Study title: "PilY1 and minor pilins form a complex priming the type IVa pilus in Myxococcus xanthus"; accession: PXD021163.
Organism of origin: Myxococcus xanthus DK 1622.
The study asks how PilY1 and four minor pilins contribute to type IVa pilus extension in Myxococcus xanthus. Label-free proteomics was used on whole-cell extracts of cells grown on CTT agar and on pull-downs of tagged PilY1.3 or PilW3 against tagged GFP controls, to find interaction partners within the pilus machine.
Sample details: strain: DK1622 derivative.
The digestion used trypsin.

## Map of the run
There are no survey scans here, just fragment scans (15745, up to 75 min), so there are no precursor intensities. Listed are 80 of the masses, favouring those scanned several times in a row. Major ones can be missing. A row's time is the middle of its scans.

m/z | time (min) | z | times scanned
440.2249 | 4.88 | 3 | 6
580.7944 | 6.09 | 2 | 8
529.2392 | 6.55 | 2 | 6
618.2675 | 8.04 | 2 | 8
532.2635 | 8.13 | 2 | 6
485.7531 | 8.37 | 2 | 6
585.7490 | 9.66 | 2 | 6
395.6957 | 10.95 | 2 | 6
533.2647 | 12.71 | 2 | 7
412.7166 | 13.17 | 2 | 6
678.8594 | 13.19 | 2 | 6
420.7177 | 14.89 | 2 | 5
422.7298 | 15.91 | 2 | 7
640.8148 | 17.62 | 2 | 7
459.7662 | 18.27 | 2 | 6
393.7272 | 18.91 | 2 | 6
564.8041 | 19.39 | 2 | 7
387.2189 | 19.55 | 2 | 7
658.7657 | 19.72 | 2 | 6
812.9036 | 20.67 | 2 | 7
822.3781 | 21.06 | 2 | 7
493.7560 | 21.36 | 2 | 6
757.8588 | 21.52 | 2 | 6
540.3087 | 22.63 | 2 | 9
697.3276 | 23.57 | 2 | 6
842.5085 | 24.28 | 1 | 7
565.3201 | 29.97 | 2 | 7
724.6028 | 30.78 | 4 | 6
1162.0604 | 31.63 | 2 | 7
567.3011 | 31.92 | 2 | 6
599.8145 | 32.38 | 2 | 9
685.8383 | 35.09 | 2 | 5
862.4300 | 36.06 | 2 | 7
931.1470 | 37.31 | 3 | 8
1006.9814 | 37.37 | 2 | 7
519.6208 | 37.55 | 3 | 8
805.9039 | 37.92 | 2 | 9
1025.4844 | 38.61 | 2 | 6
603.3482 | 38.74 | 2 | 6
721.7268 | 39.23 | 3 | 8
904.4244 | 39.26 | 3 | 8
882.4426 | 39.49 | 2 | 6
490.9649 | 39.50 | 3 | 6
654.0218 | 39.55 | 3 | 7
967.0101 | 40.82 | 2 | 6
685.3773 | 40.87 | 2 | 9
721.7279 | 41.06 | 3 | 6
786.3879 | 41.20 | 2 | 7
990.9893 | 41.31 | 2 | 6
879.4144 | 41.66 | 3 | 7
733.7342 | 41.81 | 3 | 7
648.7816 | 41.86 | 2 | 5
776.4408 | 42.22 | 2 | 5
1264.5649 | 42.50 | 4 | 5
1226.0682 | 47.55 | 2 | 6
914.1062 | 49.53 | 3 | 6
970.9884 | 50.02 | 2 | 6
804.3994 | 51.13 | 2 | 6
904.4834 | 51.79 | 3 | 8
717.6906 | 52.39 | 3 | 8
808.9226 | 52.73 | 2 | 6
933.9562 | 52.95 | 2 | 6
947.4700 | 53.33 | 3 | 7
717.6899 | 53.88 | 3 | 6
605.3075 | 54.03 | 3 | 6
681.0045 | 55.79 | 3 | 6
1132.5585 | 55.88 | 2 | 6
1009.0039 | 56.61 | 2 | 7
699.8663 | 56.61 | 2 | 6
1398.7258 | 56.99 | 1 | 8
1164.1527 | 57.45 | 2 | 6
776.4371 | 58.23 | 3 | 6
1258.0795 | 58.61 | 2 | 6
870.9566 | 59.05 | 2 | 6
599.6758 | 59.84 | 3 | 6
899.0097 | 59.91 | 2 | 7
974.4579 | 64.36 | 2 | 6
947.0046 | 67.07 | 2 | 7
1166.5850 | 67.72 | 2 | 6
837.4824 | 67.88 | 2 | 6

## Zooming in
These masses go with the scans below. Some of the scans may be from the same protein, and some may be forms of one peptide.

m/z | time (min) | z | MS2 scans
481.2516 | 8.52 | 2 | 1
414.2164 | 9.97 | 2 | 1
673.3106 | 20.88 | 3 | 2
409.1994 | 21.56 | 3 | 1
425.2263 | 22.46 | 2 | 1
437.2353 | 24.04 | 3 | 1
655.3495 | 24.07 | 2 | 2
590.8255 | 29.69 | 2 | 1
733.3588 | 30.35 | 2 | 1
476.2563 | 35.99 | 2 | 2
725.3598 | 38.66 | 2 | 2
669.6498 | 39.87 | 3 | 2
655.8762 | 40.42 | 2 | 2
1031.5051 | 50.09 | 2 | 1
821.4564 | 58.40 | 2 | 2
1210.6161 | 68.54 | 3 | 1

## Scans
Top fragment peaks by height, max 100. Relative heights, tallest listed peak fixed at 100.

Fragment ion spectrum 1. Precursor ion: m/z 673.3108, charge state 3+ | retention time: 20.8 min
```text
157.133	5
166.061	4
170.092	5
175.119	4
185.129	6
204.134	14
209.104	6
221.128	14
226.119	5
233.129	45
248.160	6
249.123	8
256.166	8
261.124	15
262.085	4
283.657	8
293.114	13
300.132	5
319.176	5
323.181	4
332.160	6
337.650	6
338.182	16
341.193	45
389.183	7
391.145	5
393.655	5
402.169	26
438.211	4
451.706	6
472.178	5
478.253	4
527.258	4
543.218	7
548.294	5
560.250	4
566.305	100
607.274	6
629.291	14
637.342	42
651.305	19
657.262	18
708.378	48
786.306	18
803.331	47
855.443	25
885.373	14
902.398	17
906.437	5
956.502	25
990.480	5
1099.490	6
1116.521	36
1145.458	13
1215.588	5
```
Suggested sequence: PYAGGNNEVC(cam)TFAAPQHGK (90%)
Assignments:
| m/z | ion |
|---|---|
| 204.13 | y2+ |
| 221.13 | internal TF-CO |
| 226.12 | internal PQ |
| 233.13 | a2+ |
| 249.12 | internal TF |
| 261.12 | b2+ |
| 262.09 | internal C(cam)T |
| 283.66 | y5++ |
| 300.13 | internal AGGN |
| 319.18 | y6++ |
| 323.18 | y3-H2O+ |
| 332.16 | b3+ |
| 341.19 | y3+ |
| 389.18 | b4+ |
| 543.22 | b6-NH3+ |
| 560.25 | b6+ |
| 566.31 | y5+ |
| 637.34 | y6+ |
| 657.26 | b7-NH3+ |
| 708.38 | y7+ |
| 786.31 | b8-NH3+ |
| 803.33 | b8+ |
| 855.44 | y8+ |
| 885.37 | b9-NH3+ |
| 902.40 | b9+ |
| 956.50 | y9+ |
| 1099.49 | y10-NH3+ |
| 1116.52 | y10+ |
| 1145.46 | b11-H2O+ |
| 1215.59 | y11+ |

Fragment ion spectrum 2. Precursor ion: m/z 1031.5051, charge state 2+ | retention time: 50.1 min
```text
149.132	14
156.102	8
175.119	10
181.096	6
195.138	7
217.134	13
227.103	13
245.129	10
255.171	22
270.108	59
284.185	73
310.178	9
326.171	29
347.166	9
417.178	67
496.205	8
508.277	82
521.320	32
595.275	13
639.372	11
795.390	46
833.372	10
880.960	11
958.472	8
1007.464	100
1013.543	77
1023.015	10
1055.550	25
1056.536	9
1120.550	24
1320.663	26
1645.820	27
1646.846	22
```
Suggested sequence: FPGDPEVSLLPDGTEPTYK (90%)
Assignments:
| m/z | ion |
|---|---|
| 217.13 | a2+ |
| 227.10 | internal PE |
| 245.13 | b2+ |
| 270.11 | internal PGD |
| 310.18 | y2+ |
| 326.17 | internal PEV |
| 417.18 | b4+ |
| 496.21 | internal PGDPE |
| 508.28 | y4+ |
| 595.28 | internal PGDPEV |
| 639.37 | internal PEVSLL |
| 795.39 | y7+ |
| 1007.46 | y9+ |
| 1055.55 | b10+ |
| 1120.55 | y10+ |
| 1320.66 | y12+ |
| 1645.82 | y15+ |

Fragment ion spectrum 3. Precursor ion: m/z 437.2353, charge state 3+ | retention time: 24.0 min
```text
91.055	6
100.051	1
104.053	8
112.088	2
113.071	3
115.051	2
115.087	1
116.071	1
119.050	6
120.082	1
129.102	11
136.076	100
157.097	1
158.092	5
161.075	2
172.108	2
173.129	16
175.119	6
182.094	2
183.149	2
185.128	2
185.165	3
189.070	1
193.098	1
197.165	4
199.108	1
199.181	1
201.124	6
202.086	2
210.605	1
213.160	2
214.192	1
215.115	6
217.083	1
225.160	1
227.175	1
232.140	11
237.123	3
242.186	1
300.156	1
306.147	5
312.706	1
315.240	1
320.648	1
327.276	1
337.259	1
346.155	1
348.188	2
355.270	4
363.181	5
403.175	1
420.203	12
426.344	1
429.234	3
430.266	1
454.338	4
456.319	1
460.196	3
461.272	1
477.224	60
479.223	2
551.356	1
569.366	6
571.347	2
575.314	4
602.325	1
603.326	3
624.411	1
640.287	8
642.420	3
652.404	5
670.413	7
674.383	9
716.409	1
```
Suggested sequence: KIIVDTYGGMGR (99%)
Assignments:
| m/z | ion |
|---|---|
| 104.05 | imm(M) |
| 112.09 | imm(R-NH3) |
| 115.05 | internal GG |
| 136.08 | imm(Y) |
| 158.09 | y1-NH3+ |
| 161.08 | internal GM-CO |
| 175.12 | y1+ |
| 182.09 | y3++ |
| 185.17 | internal IV-CO |
| 189.07 | internal GM |
| 199.18 | internal II-CO |
| 210.61 | y4++ |
| 213.16 | internal IV |
| 214.19 | a2+ |
| 215.12 | y2-NH3+ |
| 217.08 | internal DT |
| 225.16 | b2-NH3+ |
| 227.18 | internal II |
| 232.14 | y2+ |
| 242.19 | b2+ |
| 320.65 | y6++ |
| 327.28 | a3+ |
| 337.26 | b3-H2O+ |
| 346.16 | y3-NH3+ |
| 355.27 | b3+ |
| 363.18 | y3+ |
| 403.18 | y4-NH3+ |
| 420.20 | y4+ |
| 426.34 | a4+ |
| 429.23 | internal IVDT |
| 454.34 | b4+ |
| 460.20 | y5-NH3+ |
| 477.22 | y5+ |
| 551.36 | b5-H2O+ |
| 569.37 | b5+ |
| 640.29 | y6+ |
| 642.42 | a6+ |
| 652.40 | b6-H2O+ |
| 670.41 | b6+ |

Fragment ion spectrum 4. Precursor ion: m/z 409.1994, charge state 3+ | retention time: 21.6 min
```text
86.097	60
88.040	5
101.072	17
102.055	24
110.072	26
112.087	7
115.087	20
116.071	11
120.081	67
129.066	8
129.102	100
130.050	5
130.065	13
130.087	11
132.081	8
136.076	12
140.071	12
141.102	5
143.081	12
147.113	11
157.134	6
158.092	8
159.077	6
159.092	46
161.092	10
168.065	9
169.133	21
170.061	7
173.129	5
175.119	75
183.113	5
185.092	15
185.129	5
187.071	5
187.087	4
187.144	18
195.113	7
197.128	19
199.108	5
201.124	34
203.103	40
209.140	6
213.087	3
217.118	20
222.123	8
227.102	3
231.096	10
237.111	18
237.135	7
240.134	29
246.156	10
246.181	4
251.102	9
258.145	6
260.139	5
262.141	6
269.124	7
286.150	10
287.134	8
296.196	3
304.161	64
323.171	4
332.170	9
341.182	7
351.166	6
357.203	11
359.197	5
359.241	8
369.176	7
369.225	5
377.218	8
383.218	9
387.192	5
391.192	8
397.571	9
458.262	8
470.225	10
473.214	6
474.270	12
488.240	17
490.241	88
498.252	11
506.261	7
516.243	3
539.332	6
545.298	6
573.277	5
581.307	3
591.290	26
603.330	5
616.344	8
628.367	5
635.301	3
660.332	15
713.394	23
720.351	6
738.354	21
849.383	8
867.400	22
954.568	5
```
Suggested sequence: TEKEFTWER (99%)
Assignments:
| m/z | ion |
|---|---|
| 102.06 | imm(E) |
| 112.09 | imm(R-NH3) |
| 120.08 | imm(F) |
| 158.09 | y1-NH3+ |
| 159.09 | imm(W) |
| 175.12 | y1+ |
| 203.10 | a2+ |
| 213.09 | b2-H2O+ |
| 231.10 | b2+ |
| 237.11 | y3-NH3++ |
| 258.15 | internal EK |
| 286.15 | y2-H2O+ |
| 287.13 | y2-NH3+ |
| 304.16 | y2+ |
| 341.18 | b3-H2O+ |
| 359.20 | b3+ |
| 470.23 | b4-H2O+ |
| 473.21 | y3-NH3+ |
| 488.24 | b4+ |
| 490.24 | y3+ |
| 498.25 | y7++ |
| 506.26 | internal KEFT |
| 573.28 | y4-H2O+ |
| 591.29 | y4+ |
| 635.30 | b5+ |
| 720.35 | y5-H2O+ |
| 738.35 | y5+ |
| 849.38 | y6-H2O+ |
| 867.40 | y6+ |
Another precursor seems to contribute: AAPVVQGEDLAR, 3+, precursor 409.22. Ions: b2+ 143.08, b3+ 240.13, y2+ 246.16, y3+ 359.24, y4+ 474.27, y6+ 660.33

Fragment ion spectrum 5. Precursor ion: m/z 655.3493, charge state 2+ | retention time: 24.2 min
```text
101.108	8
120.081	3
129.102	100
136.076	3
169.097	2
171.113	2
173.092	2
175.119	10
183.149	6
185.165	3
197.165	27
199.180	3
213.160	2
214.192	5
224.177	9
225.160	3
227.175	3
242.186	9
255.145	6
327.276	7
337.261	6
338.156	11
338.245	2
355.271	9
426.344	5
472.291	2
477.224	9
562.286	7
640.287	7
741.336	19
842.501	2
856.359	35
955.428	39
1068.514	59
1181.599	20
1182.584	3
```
Same neutral mass as scan 3, at another charge and at about the same time. Shared peaks include that scan's b2+, b3+, y1+, y5+ and y6+.
Suggested sequence: KIIVDTYGGMGR (99%)
Assignments:
| m/z | ion |
|---|---|
| 101.11 | a1+ |
| 136.08 | imm(Y) |
| 175.12 | y1+ |
| 185.17 | internal IV-CO |
| 199.18 | internal II-CO |
| 213.16 | internal IV |
| 214.19 | a2+ |
| 224.18 | b2-H2O+ |
| 225.16 | b2-NH3+ |
| 227.18 | internal II |
| 242.19 | b2+ |
| 327.28 | a3+ |
| 337.26 | b3-H2O+ |
| 338.25 | b3-NH3+ |
| 355.27 | b3+ |
| 477.22 | y5+ |
| 640.29 | y6+ |
| 741.34 | y7+ |
| 856.36 | y8+ |
| 955.43 | y9+ |
| 1068.51 | y10+ |
| 1181.60 | y11+ |

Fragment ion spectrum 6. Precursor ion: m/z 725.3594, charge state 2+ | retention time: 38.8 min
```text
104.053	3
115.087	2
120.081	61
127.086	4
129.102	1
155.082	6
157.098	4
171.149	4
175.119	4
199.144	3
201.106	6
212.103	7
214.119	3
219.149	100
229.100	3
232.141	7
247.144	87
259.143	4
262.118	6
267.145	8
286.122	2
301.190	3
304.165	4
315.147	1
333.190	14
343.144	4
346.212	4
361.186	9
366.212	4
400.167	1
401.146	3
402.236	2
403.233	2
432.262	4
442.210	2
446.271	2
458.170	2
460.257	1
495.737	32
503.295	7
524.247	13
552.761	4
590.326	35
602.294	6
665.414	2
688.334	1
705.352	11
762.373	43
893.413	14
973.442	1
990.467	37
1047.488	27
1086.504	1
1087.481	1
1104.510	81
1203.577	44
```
Suggested sequence: FVVGGPMGDSGLTGR (99%)
Assignments:
| m/z | ion |
|---|---|
| 104.05 | imm(M) |
| 120.08 | imm(F) |
| 127.09 | internal GP-CO |
| 129.10 | internal VG-CO |
| 155.08 | internal GP |
| 157.10 | internal VG |
| 171.15 | internal VV-CO |
| 175.12 | y1+ |
| 199.14 | internal VV |
| 201.11 | internal PM-CO |
| 212.10 | internal GGP |
| 214.12 | internal VGG |
| 219.15 | a2+ |
| 229.10 | internal PM |
| 232.14 | y2+ |
| 247.14 | b2+ |
| 286.12 | internal GPM |
| 333.19 | y3+ |
| 343.14 | internal GGPM |
| 346.21 | b3+ |
| 401.15 | internal PMGD |
| 403.23 | b4+ |
| 432.26 | a5+ |
| 446.27 | y4+ |
| 460.26 | b5+ |
| 495.74 | y10++ |
| 503.30 | y5+ |
| 524.25 | y11++ |
| 552.76 | y12++ |
| 590.33 | y6+ |
| 602.29 | y13++ |
| 705.35 | y7+ |
| 762.37 | y8+ |
| 893.41 | y9+ |
| 973.44 | y10-NH3+ |
| 990.47 | y10+ |
| 1047.49 | y11+ |
| 1086.50 | y12-H2O+ |
| 1087.48 | y12-NH3+ |
| 1104.51 | y12+ |
| 1203.58 | y13+ |

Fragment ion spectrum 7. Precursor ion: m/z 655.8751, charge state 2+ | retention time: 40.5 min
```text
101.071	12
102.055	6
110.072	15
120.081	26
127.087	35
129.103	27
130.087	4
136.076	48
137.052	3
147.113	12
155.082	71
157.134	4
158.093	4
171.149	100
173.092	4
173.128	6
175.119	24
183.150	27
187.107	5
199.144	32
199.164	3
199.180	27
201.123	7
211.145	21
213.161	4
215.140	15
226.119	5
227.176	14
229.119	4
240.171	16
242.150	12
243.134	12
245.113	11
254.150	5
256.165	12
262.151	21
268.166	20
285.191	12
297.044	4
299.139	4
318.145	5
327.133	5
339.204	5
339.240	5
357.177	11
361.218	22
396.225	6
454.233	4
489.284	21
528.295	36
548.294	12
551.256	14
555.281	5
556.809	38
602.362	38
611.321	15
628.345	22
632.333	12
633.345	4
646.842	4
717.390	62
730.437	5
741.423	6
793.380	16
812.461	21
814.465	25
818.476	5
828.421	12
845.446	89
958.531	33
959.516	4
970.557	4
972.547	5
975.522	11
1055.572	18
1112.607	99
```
Suggested sequence: VVGPLQDLQVSR (99%)
Assignments:
| m/z | ion |
|---|---|
| 101.07 | imm(Q) |
| 127.09 | internal GP-CO |
| 155.08 | internal GP |
| 158.09 | y1-NH3+ |
| 171.15 | a2+ |
| 175.12 | y1+ |
| 183.15 | internal PL-CO |
| 187.11 | internal VS |
| 199.14 | b2+ |
| 201.12 | internal DL-CO |
| 211.15 | internal PL |
| 229.12 | internal DL |
| 242.15 | internal LQ |
| 254.15 | internal VGP |
| 256.17 | b3+ |
| 262.15 | y2+ |
| 268.17 | internal GPL |
| 339.20 | internal PLQ |
| 357.18 | internal LQD |
| 361.22 | y3+ |
| 396.23 | internal GPLQ |
| 528.30 | y9++ |
| 548.29 | y10-NH3++ |
| 556.81 | y10++ |
| 602.36 | y5+ |
| 717.39 | y6+ |
| 828.42 | y7-NH3+ |
| 845.45 | y7+ |
| 958.53 | y8+ |
| 1112.61 | y10+ |

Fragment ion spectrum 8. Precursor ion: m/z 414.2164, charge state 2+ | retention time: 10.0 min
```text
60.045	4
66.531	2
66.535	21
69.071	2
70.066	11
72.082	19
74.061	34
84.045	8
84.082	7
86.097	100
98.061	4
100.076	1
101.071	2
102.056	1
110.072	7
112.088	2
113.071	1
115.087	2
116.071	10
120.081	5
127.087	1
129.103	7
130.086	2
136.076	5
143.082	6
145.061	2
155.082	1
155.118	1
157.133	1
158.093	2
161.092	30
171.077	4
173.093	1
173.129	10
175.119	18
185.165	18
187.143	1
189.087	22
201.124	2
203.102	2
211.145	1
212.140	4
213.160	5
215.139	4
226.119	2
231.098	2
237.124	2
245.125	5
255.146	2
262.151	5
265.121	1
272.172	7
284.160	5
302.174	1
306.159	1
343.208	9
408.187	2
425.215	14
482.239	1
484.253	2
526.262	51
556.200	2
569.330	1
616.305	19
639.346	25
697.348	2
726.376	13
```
Suggested sequence: TSITYSR (99%)
Assignments:
| m/z | ion |
|---|---|
| 60.05 | imm(S) |
| 74.06 | a1+ |
| 86.10 | imm(L/I) |
| 112.09 | imm(R-NH3) |
| 136.08 | imm(Y) |
| 158.09 | y1-NH3+ |
| 161.09 | a2+ |
| 171.08 | b2-H2O+ |
| 173.13 | internal SI-CO |
| 175.12 | y1+ |
| 187.14 | internal IT-CO |
| 189.09 | b2+ |
| 201.12 | internal SI |
| 215.14 | internal IT |
| 237.12 | internal TY-CO |
| 245.13 | y2-NH3+ |
| 262.15 | y2+ |
| 265.12 | internal TY |
| 284.16 | b3-H2O+ |
| 302.17 | b3+ |
| 408.19 | y3-NH3+ |
| 425.22 | y3+ |
| 526.26 | y4+ |
| 639.35 | y5+ |
| 726.38 | y6+ |

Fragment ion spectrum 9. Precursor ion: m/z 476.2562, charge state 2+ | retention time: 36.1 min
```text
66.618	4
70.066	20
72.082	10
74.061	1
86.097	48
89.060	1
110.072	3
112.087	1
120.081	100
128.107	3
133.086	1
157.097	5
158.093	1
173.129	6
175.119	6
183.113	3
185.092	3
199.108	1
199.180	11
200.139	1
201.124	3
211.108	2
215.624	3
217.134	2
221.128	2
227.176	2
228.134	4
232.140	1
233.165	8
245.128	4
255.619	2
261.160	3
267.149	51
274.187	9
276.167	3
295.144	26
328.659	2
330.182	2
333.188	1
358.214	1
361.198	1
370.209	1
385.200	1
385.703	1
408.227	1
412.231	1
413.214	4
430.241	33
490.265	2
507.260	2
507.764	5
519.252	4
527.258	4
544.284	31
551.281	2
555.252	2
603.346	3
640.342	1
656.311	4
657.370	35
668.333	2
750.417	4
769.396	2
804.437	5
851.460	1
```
Suggested sequence: FFINPTGR (99%)
Assignments:
| m/z | ion |
|---|---|
| 70.07 | imm(P) |
| 74.06 | imm(T) |
| 86.10 | imm(L/I) |
| 112.09 | imm(R-NH3) |
| 120.08 | imm(F) |
| 158.09 | y1-NH3+ |
| 175.12 | y1+ |
| 199.11 | internal PT |
| 200.14 | internal IN-CO |
| 215.62 | y4++ |
| 228.13 | internal IN |
| 232.14 | y2+ |
| 233.17 | internal FI-CO |
| 261.16 | internal FI |
| 267.15 | a2+ |
| 295.14 | b2+ |
| 333.19 | y3+ |
| 408.23 | b3+ |
| 412.23 | y4-H2O+ |
| 413.21 | y4-NH3+ |
| 430.24 | y4+ |
| 527.26 | y5-NH3+ |
| 544.28 | y5+ |
| 640.34 | y6-NH3+ |
| 657.37 | y6+ |
| 804.44 | y7+ |
Another precursor seems to contribute: VTFLTDVR, 2+, precursor 475.77. Ions: b2+ 201.12, y2+ 274.19, y4+ 490.27, y5+ 603.35, y6+ 750.42, y7+ 851.46

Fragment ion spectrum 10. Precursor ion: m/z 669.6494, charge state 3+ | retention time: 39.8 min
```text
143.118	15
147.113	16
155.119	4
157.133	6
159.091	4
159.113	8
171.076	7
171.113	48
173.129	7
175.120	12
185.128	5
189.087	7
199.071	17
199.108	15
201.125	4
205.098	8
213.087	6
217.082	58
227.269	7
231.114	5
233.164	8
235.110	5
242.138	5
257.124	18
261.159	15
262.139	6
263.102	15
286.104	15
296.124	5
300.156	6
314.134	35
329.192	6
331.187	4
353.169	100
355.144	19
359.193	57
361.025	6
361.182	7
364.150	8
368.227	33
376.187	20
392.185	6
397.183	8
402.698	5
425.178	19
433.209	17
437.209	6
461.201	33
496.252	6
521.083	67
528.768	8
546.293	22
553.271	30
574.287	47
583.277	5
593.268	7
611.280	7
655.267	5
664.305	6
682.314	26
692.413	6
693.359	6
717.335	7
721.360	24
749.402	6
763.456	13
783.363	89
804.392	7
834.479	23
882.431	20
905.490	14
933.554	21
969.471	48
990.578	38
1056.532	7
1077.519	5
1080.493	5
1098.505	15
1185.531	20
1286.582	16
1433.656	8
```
Suggested sequence: PTDFLFTSESVTEGHPDK (99%)
Assignments:
| m/z | ion |
|---|---|
| 147.11 | y1+ |
| 171.08 | internal TS-H2O |
| 171.11 | a2+ |
| 173.13 | internal VT-CO |
| 189.09 | internal TS |
| 199.07 | internal TD-H2O |
| 199.11 | b2+ |
| 201.13 | internal VT |
| 213.09 | internal PD |
| 217.08 | internal TD |
| 233.16 | internal FL-CO |
| 261.16 | internal FL |
| 262.14 | y2+ |
| 263.10 | internal DF |
| 296.12 | b3-H2O+ |
| 314.13 | b3+ |
| 359.19 | y3+ |
| 364.15 | internal TDF |
| 376.19 | internal DFL |
| 392.19 | y7++ |
| 425.18 | internal TEGH |
| 433.21 | y8-NH3++ |
| 461.20 | b4+ |
| 496.25 | y4+ |
| 546.29 | a5+ |
| 553.27 | y5+ |
| 574.29 | b5+ |
| 593.27 | y11++ |
| 664.31 | y6-H2O+ |
| 682.31 | y6+ |
| 693.36 | a6+ |
| 717.34 | y13++ |
| 721.36 | b6+ |
| 783.36 | y7+ |
| 804.39 | b7-H2O+ |
| 882.43 | y8+ |
| 969.47 | y9+ |
| 1080.49 | y10-H2O+ |
| 1098.51 | y10+ |
| 1185.53 | y11+ |
| 1286.58 | y12+ |
| 1433.66 | y13+ |

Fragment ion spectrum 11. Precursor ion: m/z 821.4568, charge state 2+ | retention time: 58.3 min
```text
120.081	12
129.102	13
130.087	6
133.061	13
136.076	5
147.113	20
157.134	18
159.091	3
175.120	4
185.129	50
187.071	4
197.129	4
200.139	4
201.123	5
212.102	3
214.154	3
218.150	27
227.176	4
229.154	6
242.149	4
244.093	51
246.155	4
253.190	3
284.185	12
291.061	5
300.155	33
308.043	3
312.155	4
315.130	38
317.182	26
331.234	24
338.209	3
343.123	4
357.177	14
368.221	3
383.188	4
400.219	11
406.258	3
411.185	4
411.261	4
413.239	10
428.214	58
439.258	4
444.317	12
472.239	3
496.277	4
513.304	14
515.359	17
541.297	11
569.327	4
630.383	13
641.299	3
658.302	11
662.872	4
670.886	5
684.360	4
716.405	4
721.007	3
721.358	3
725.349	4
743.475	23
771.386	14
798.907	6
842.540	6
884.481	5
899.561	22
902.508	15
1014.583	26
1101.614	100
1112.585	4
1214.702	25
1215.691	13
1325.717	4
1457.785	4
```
Suggested sequence: IADQISDGVLDAIIAK (99%)
Assignments:
| m/z | ion |
|---|---|
| 129.10 | y1-H2O+ |
| 130.09 | y1-NH3+ |
| 147.11 | y1+ |
| 157.13 | a2+ |
| 185.13 | b2+ |
| 187.07 | internal AD |
| 200.14 | y2-H2O+ |
| 201.12 | y2-NH3+ |
| 214.15 | internal QI-CO |
| 218.15 | y2+ |
| 227.18 | internal II |
| 242.15 | internal QI |
| 244.09 | internal DQ |
| 300.16 | b3+ |
| 315.13 | internal ADQ |
| 331.23 | y3+ |
| 357.18 | internal DQI |
| 400.22 | a4+ |
| 411.19 | b4-NH3+ |
| 413.24 | internal LDAI |
| 428.21 | b4+ |
| 444.32 | y4+ |
| 513.30 | a5+ |
| 515.36 | y5+ |
| 541.30 | b5+ |
| 630.38 | y6+ |
| 662.87 | y13-H2O++ |
| 725.35 | b7-H2O+ |
| 842.54 | y8+ |
| 899.56 | y9+ |
| 1014.58 | y10+ |
| 1101.61 | y11+ |
| 1214.70 | y12+ |
| 1457.79 | y14+ |

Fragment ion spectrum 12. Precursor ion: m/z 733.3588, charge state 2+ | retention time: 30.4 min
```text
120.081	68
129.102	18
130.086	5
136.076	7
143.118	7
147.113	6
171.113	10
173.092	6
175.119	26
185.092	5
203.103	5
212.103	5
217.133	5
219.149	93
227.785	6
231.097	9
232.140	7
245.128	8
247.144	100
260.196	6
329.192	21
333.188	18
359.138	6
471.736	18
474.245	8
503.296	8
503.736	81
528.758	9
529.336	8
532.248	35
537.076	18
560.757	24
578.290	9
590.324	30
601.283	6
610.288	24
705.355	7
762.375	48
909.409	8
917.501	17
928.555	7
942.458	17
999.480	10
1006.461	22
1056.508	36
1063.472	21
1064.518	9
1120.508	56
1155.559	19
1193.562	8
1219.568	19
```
Against scan 6, this peptide measures about 16.00 Da heavier. Shared peaks include that scan's b2+, y1+, y2+, y3+, y5+, y6+, y7+ and y8+. Shifted by that mass, divided by the ion's charge: that scan's y9+ to 909.41, y10+ to 1006.46, y10++ to 503.74, y11+ to 1063.47, y11++ to 532.25.
Suggested sequence: FVVGGPM(ox)GDSGLTGR (99%)
Assignments:
| m/z | ion |
|---|---|
| 120.08 | imm(F) |
| 143.12 | internal GL-CO |
| 171.11 | internal GL |
| 175.12 | y1+ |
| 212.10 | internal GGP |
| 219.15 | a2+ |
| 232.14 | y2+ |
| 247.14 | b2+ |
| 333.19 | y3+ |
| 359.14 | internal GGPM(ox) |
| 471.74 | y10-CH4SO++ |
| 503.30 | y5+ |
| 503.74 | y10++ |
| 528.76 | y12-CH4SO++ |
| 532.25 | y11++ |
| 560.76 | y12++ |
| 578.29 | y13-CH4SO++ |
| 590.32 | y6+ |
| 601.28 | y13-H2O++ |
| 610.29 | y13++ |
| 705.36 | y7+ |
| 762.38 | y8+ |
| 909.41 | y9+ |
| 942.46 | y10-CH4SO+ |
| 999.48 | y11-CH4SO+ |
| 1006.46 | y10+ |
| 1056.51 | y12-CH4SO+ |
| 1063.47 | y11+ |
| 1120.51 | y12+ |
| 1219.57 | y13+ |

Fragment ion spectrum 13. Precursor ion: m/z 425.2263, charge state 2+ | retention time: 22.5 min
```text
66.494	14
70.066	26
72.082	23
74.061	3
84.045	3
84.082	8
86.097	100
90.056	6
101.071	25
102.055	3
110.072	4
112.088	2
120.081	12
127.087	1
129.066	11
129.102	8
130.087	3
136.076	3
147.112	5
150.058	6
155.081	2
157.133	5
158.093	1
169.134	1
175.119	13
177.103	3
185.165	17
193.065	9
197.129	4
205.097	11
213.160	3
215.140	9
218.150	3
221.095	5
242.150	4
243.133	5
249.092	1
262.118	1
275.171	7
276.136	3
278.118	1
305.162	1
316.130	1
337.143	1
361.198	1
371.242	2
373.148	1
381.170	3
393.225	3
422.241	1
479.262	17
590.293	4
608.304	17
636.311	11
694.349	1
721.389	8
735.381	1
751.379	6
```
Suggested sequence: GALEGFGAK (99%)
Assignments:
| m/z | ion |
|---|---|
| 84.05 | imm(E-H2O) |
| 84.08 | imm(K-NH3) |
| 86.10 | imm(L/I) |
| 101.07 | a2+ |
| 102.06 | imm(E) |
| 120.08 | imm(F) |
| 129.07 | b2+ |
| 129.10 | y1-H2O+ |
| 130.09 | y1-NH3+ |
| 147.11 | y1+ |
| 177.10 | internal GF-CO |
| 205.10 | internal GF |
| 215.14 | internal LE-CO |
| 218.15 | y2+ |
| 242.15 | b3+ |
| 243.13 | internal LE |
| 262.12 | internal GFG |
| 275.17 | y3+ |
| 276.14 | internal FGA |
| 361.20 | y7++ |
| 422.24 | y4+ |
| 479.26 | y5+ |
| 590.29 | y6-H2O+ |
| 608.30 | y6+ |
| 721.39 | y7+ |

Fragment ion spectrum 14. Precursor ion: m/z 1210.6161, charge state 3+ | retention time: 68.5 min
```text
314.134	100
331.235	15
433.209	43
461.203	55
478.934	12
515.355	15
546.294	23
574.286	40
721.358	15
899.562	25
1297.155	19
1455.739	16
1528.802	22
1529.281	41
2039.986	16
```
Compared with scan 10, this peptide measures about 1622.90 Da heavier. The peaks in common include that scan's b3+, b4+, b5+ and b6+.
Suggested sequence: PTDFLFTSESVTEGHPDKIADQISDGVLDAIIAK (60%)
Assignments:
| m/z | ion |
|---|---|
| 314.13 | b3+ |
| 331.24 | y3+ |
| 433.21 | a4+ |
| 461.20 | b4+ |
| 515.36 | y5+ |
| 546.29 | a5+ |
| 574.29 | b5+ |
| 721.36 | b6+ |
| 899.56 | y9+ |
| 1528.80 | y15+ |

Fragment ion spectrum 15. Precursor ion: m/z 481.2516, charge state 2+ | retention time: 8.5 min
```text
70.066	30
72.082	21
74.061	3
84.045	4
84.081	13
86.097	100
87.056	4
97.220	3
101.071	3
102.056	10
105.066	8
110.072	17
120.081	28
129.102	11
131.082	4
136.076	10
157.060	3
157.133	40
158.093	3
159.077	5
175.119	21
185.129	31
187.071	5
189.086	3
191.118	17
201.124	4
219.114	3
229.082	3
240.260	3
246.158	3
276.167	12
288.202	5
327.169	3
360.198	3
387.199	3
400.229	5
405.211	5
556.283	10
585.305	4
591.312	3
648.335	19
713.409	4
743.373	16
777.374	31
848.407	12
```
Suggested sequence: LAEGSVETR (99%)
Assignments:
| m/z | ion |
|---|---|
| 72.08 | imm(V) |
| 74.06 | imm(T) |
| 84.05 | imm(E-H2O) |
| 86.10 | imm(L/I) |
| 102.06 | imm(E) |
| 157.13 | a2+ |
| 158.09 | y1-NH3+ |
| 159.08 | internal EG-CO |
| 175.12 | y1+ |
| 185.13 | b2+ |
| 187.07 | internal EG |
| 276.17 | y2+ |
| 387.20 | y3-H2O+ |
| 405.21 | y3+ |
| 591.31 | y5+ |
| 648.34 | y6+ |
| 777.37 | y7+ |
| 848.41 | y8+ |

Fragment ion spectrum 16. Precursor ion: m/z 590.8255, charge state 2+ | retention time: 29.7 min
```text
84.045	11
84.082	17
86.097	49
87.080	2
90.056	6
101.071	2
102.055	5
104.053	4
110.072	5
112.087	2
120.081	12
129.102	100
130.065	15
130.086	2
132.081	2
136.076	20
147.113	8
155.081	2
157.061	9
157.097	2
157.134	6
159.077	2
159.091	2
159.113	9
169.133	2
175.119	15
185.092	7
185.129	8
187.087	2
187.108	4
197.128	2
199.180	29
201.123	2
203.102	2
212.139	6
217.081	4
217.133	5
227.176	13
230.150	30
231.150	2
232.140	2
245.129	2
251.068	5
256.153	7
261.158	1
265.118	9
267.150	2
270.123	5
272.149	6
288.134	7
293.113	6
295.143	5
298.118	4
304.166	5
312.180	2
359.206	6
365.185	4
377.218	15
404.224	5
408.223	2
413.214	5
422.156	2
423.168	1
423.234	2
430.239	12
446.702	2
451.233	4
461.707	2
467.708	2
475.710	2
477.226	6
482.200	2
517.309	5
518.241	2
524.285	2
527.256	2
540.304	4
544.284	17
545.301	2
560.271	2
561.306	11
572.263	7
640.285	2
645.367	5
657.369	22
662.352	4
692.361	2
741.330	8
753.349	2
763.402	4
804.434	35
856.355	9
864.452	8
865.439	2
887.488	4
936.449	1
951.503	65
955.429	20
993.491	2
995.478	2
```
Relative to scan 9, the neutral mass is about 229.14 Da heavier. Recurring here: that scan's y1+, y2+, y4+, y5+, y6+ and y7+. Moved by the same mass: that scan's b2+ to 524.29 (b4+ here).
Suggested sequence: TKFFINPTGR (99%)
Assignments:
| m/z | ion |
|---|---|
| 84.08 | imm(K-NH3) |
| 86.10 | imm(L/I) |
| 112.09 | imm(R-NH3) |
| 120.08 | imm(F) |
| 175.12 | y1+ |
| 212.14 | b2-H2O+ |
| 230.15 | b2+ |
| 232.14 | y2+ |
| 359.21 | b3-H2O+ |
| 377.22 | b3+ |
| 413.21 | y4-NH3+ |
| 430.24 | y4+ |
| 524.29 | b4+ |
| 527.26 | y5-NH3+ |
| 540.30 | y9++ |
| 544.28 | y5+ |
| 657.37 | y6+ |
| 804.43 | y7+ |
| 951.50 | y8+ |
Another precursor seems to contribute: IIVDTYGGMGR, 2+, precursor 591.30. Ions: b2+ 227.18, y5+ 477.23, y6+ 640.29, y7+ 741.33, y8+ 856.36, y9+ 955.43

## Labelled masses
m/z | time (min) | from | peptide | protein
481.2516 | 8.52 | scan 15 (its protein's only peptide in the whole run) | LAEGSVETR | DNA 3'-5' helicase II (A0AAE6G3R7) (rests on one peptide)
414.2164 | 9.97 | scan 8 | TSITYSR | Uncharacterized protein (Q1DBV9)
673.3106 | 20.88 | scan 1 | PYAGGNNEVC(cam)TFAAPQHGK | fibA
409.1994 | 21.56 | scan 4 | TEKEFTWER | metK
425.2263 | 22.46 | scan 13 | GALEGFGAK | tpiA
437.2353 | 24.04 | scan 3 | KIIVDTYGGMGR | metK
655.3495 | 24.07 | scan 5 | KIIVDTYGGMGR | metK
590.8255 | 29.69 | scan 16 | TKFFINPTGR | metK
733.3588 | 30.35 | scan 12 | FVVGGPM(ox)GDSGLTGR | metK
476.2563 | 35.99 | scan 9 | FFINPTGR | metK
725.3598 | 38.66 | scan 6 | FVVGGPMGDSGLTGR | metK
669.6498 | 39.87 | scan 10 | PTDFLFTSESVTEGHPDK | metK
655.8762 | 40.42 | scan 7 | VVGPLQDLQVSR | Uncharacterized protein (Q1DBV9)
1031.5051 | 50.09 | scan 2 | FPGDPEVSLLPDGTEPTYK | Uncharacterized protein (Q1DBV9)
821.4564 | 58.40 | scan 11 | IADQISDGVLDAIIAK | metK
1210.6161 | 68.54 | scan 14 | PTDFLFTSESVTEGHPDKIADQISDGVLDAIIAK (uncertain) | metK, if the peptide is right

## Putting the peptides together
- Scans 2, 7 and 8: 3 peptides of Uncharacterized protein (MXAN_1612, Q1DBV9). These scans cover residues 209-215, 242-260 and 414-425 of its 641 residues.
- Scans 3, 4, 5, 6, 9, 10, 11, 12 and 16: 7 peptides of S-adenosylmethionine synthase (metK, Q1CY83). These scans cover residues 2-35, 219-255 and 362-370 of its 396 residues. Scan 14 may belong here too.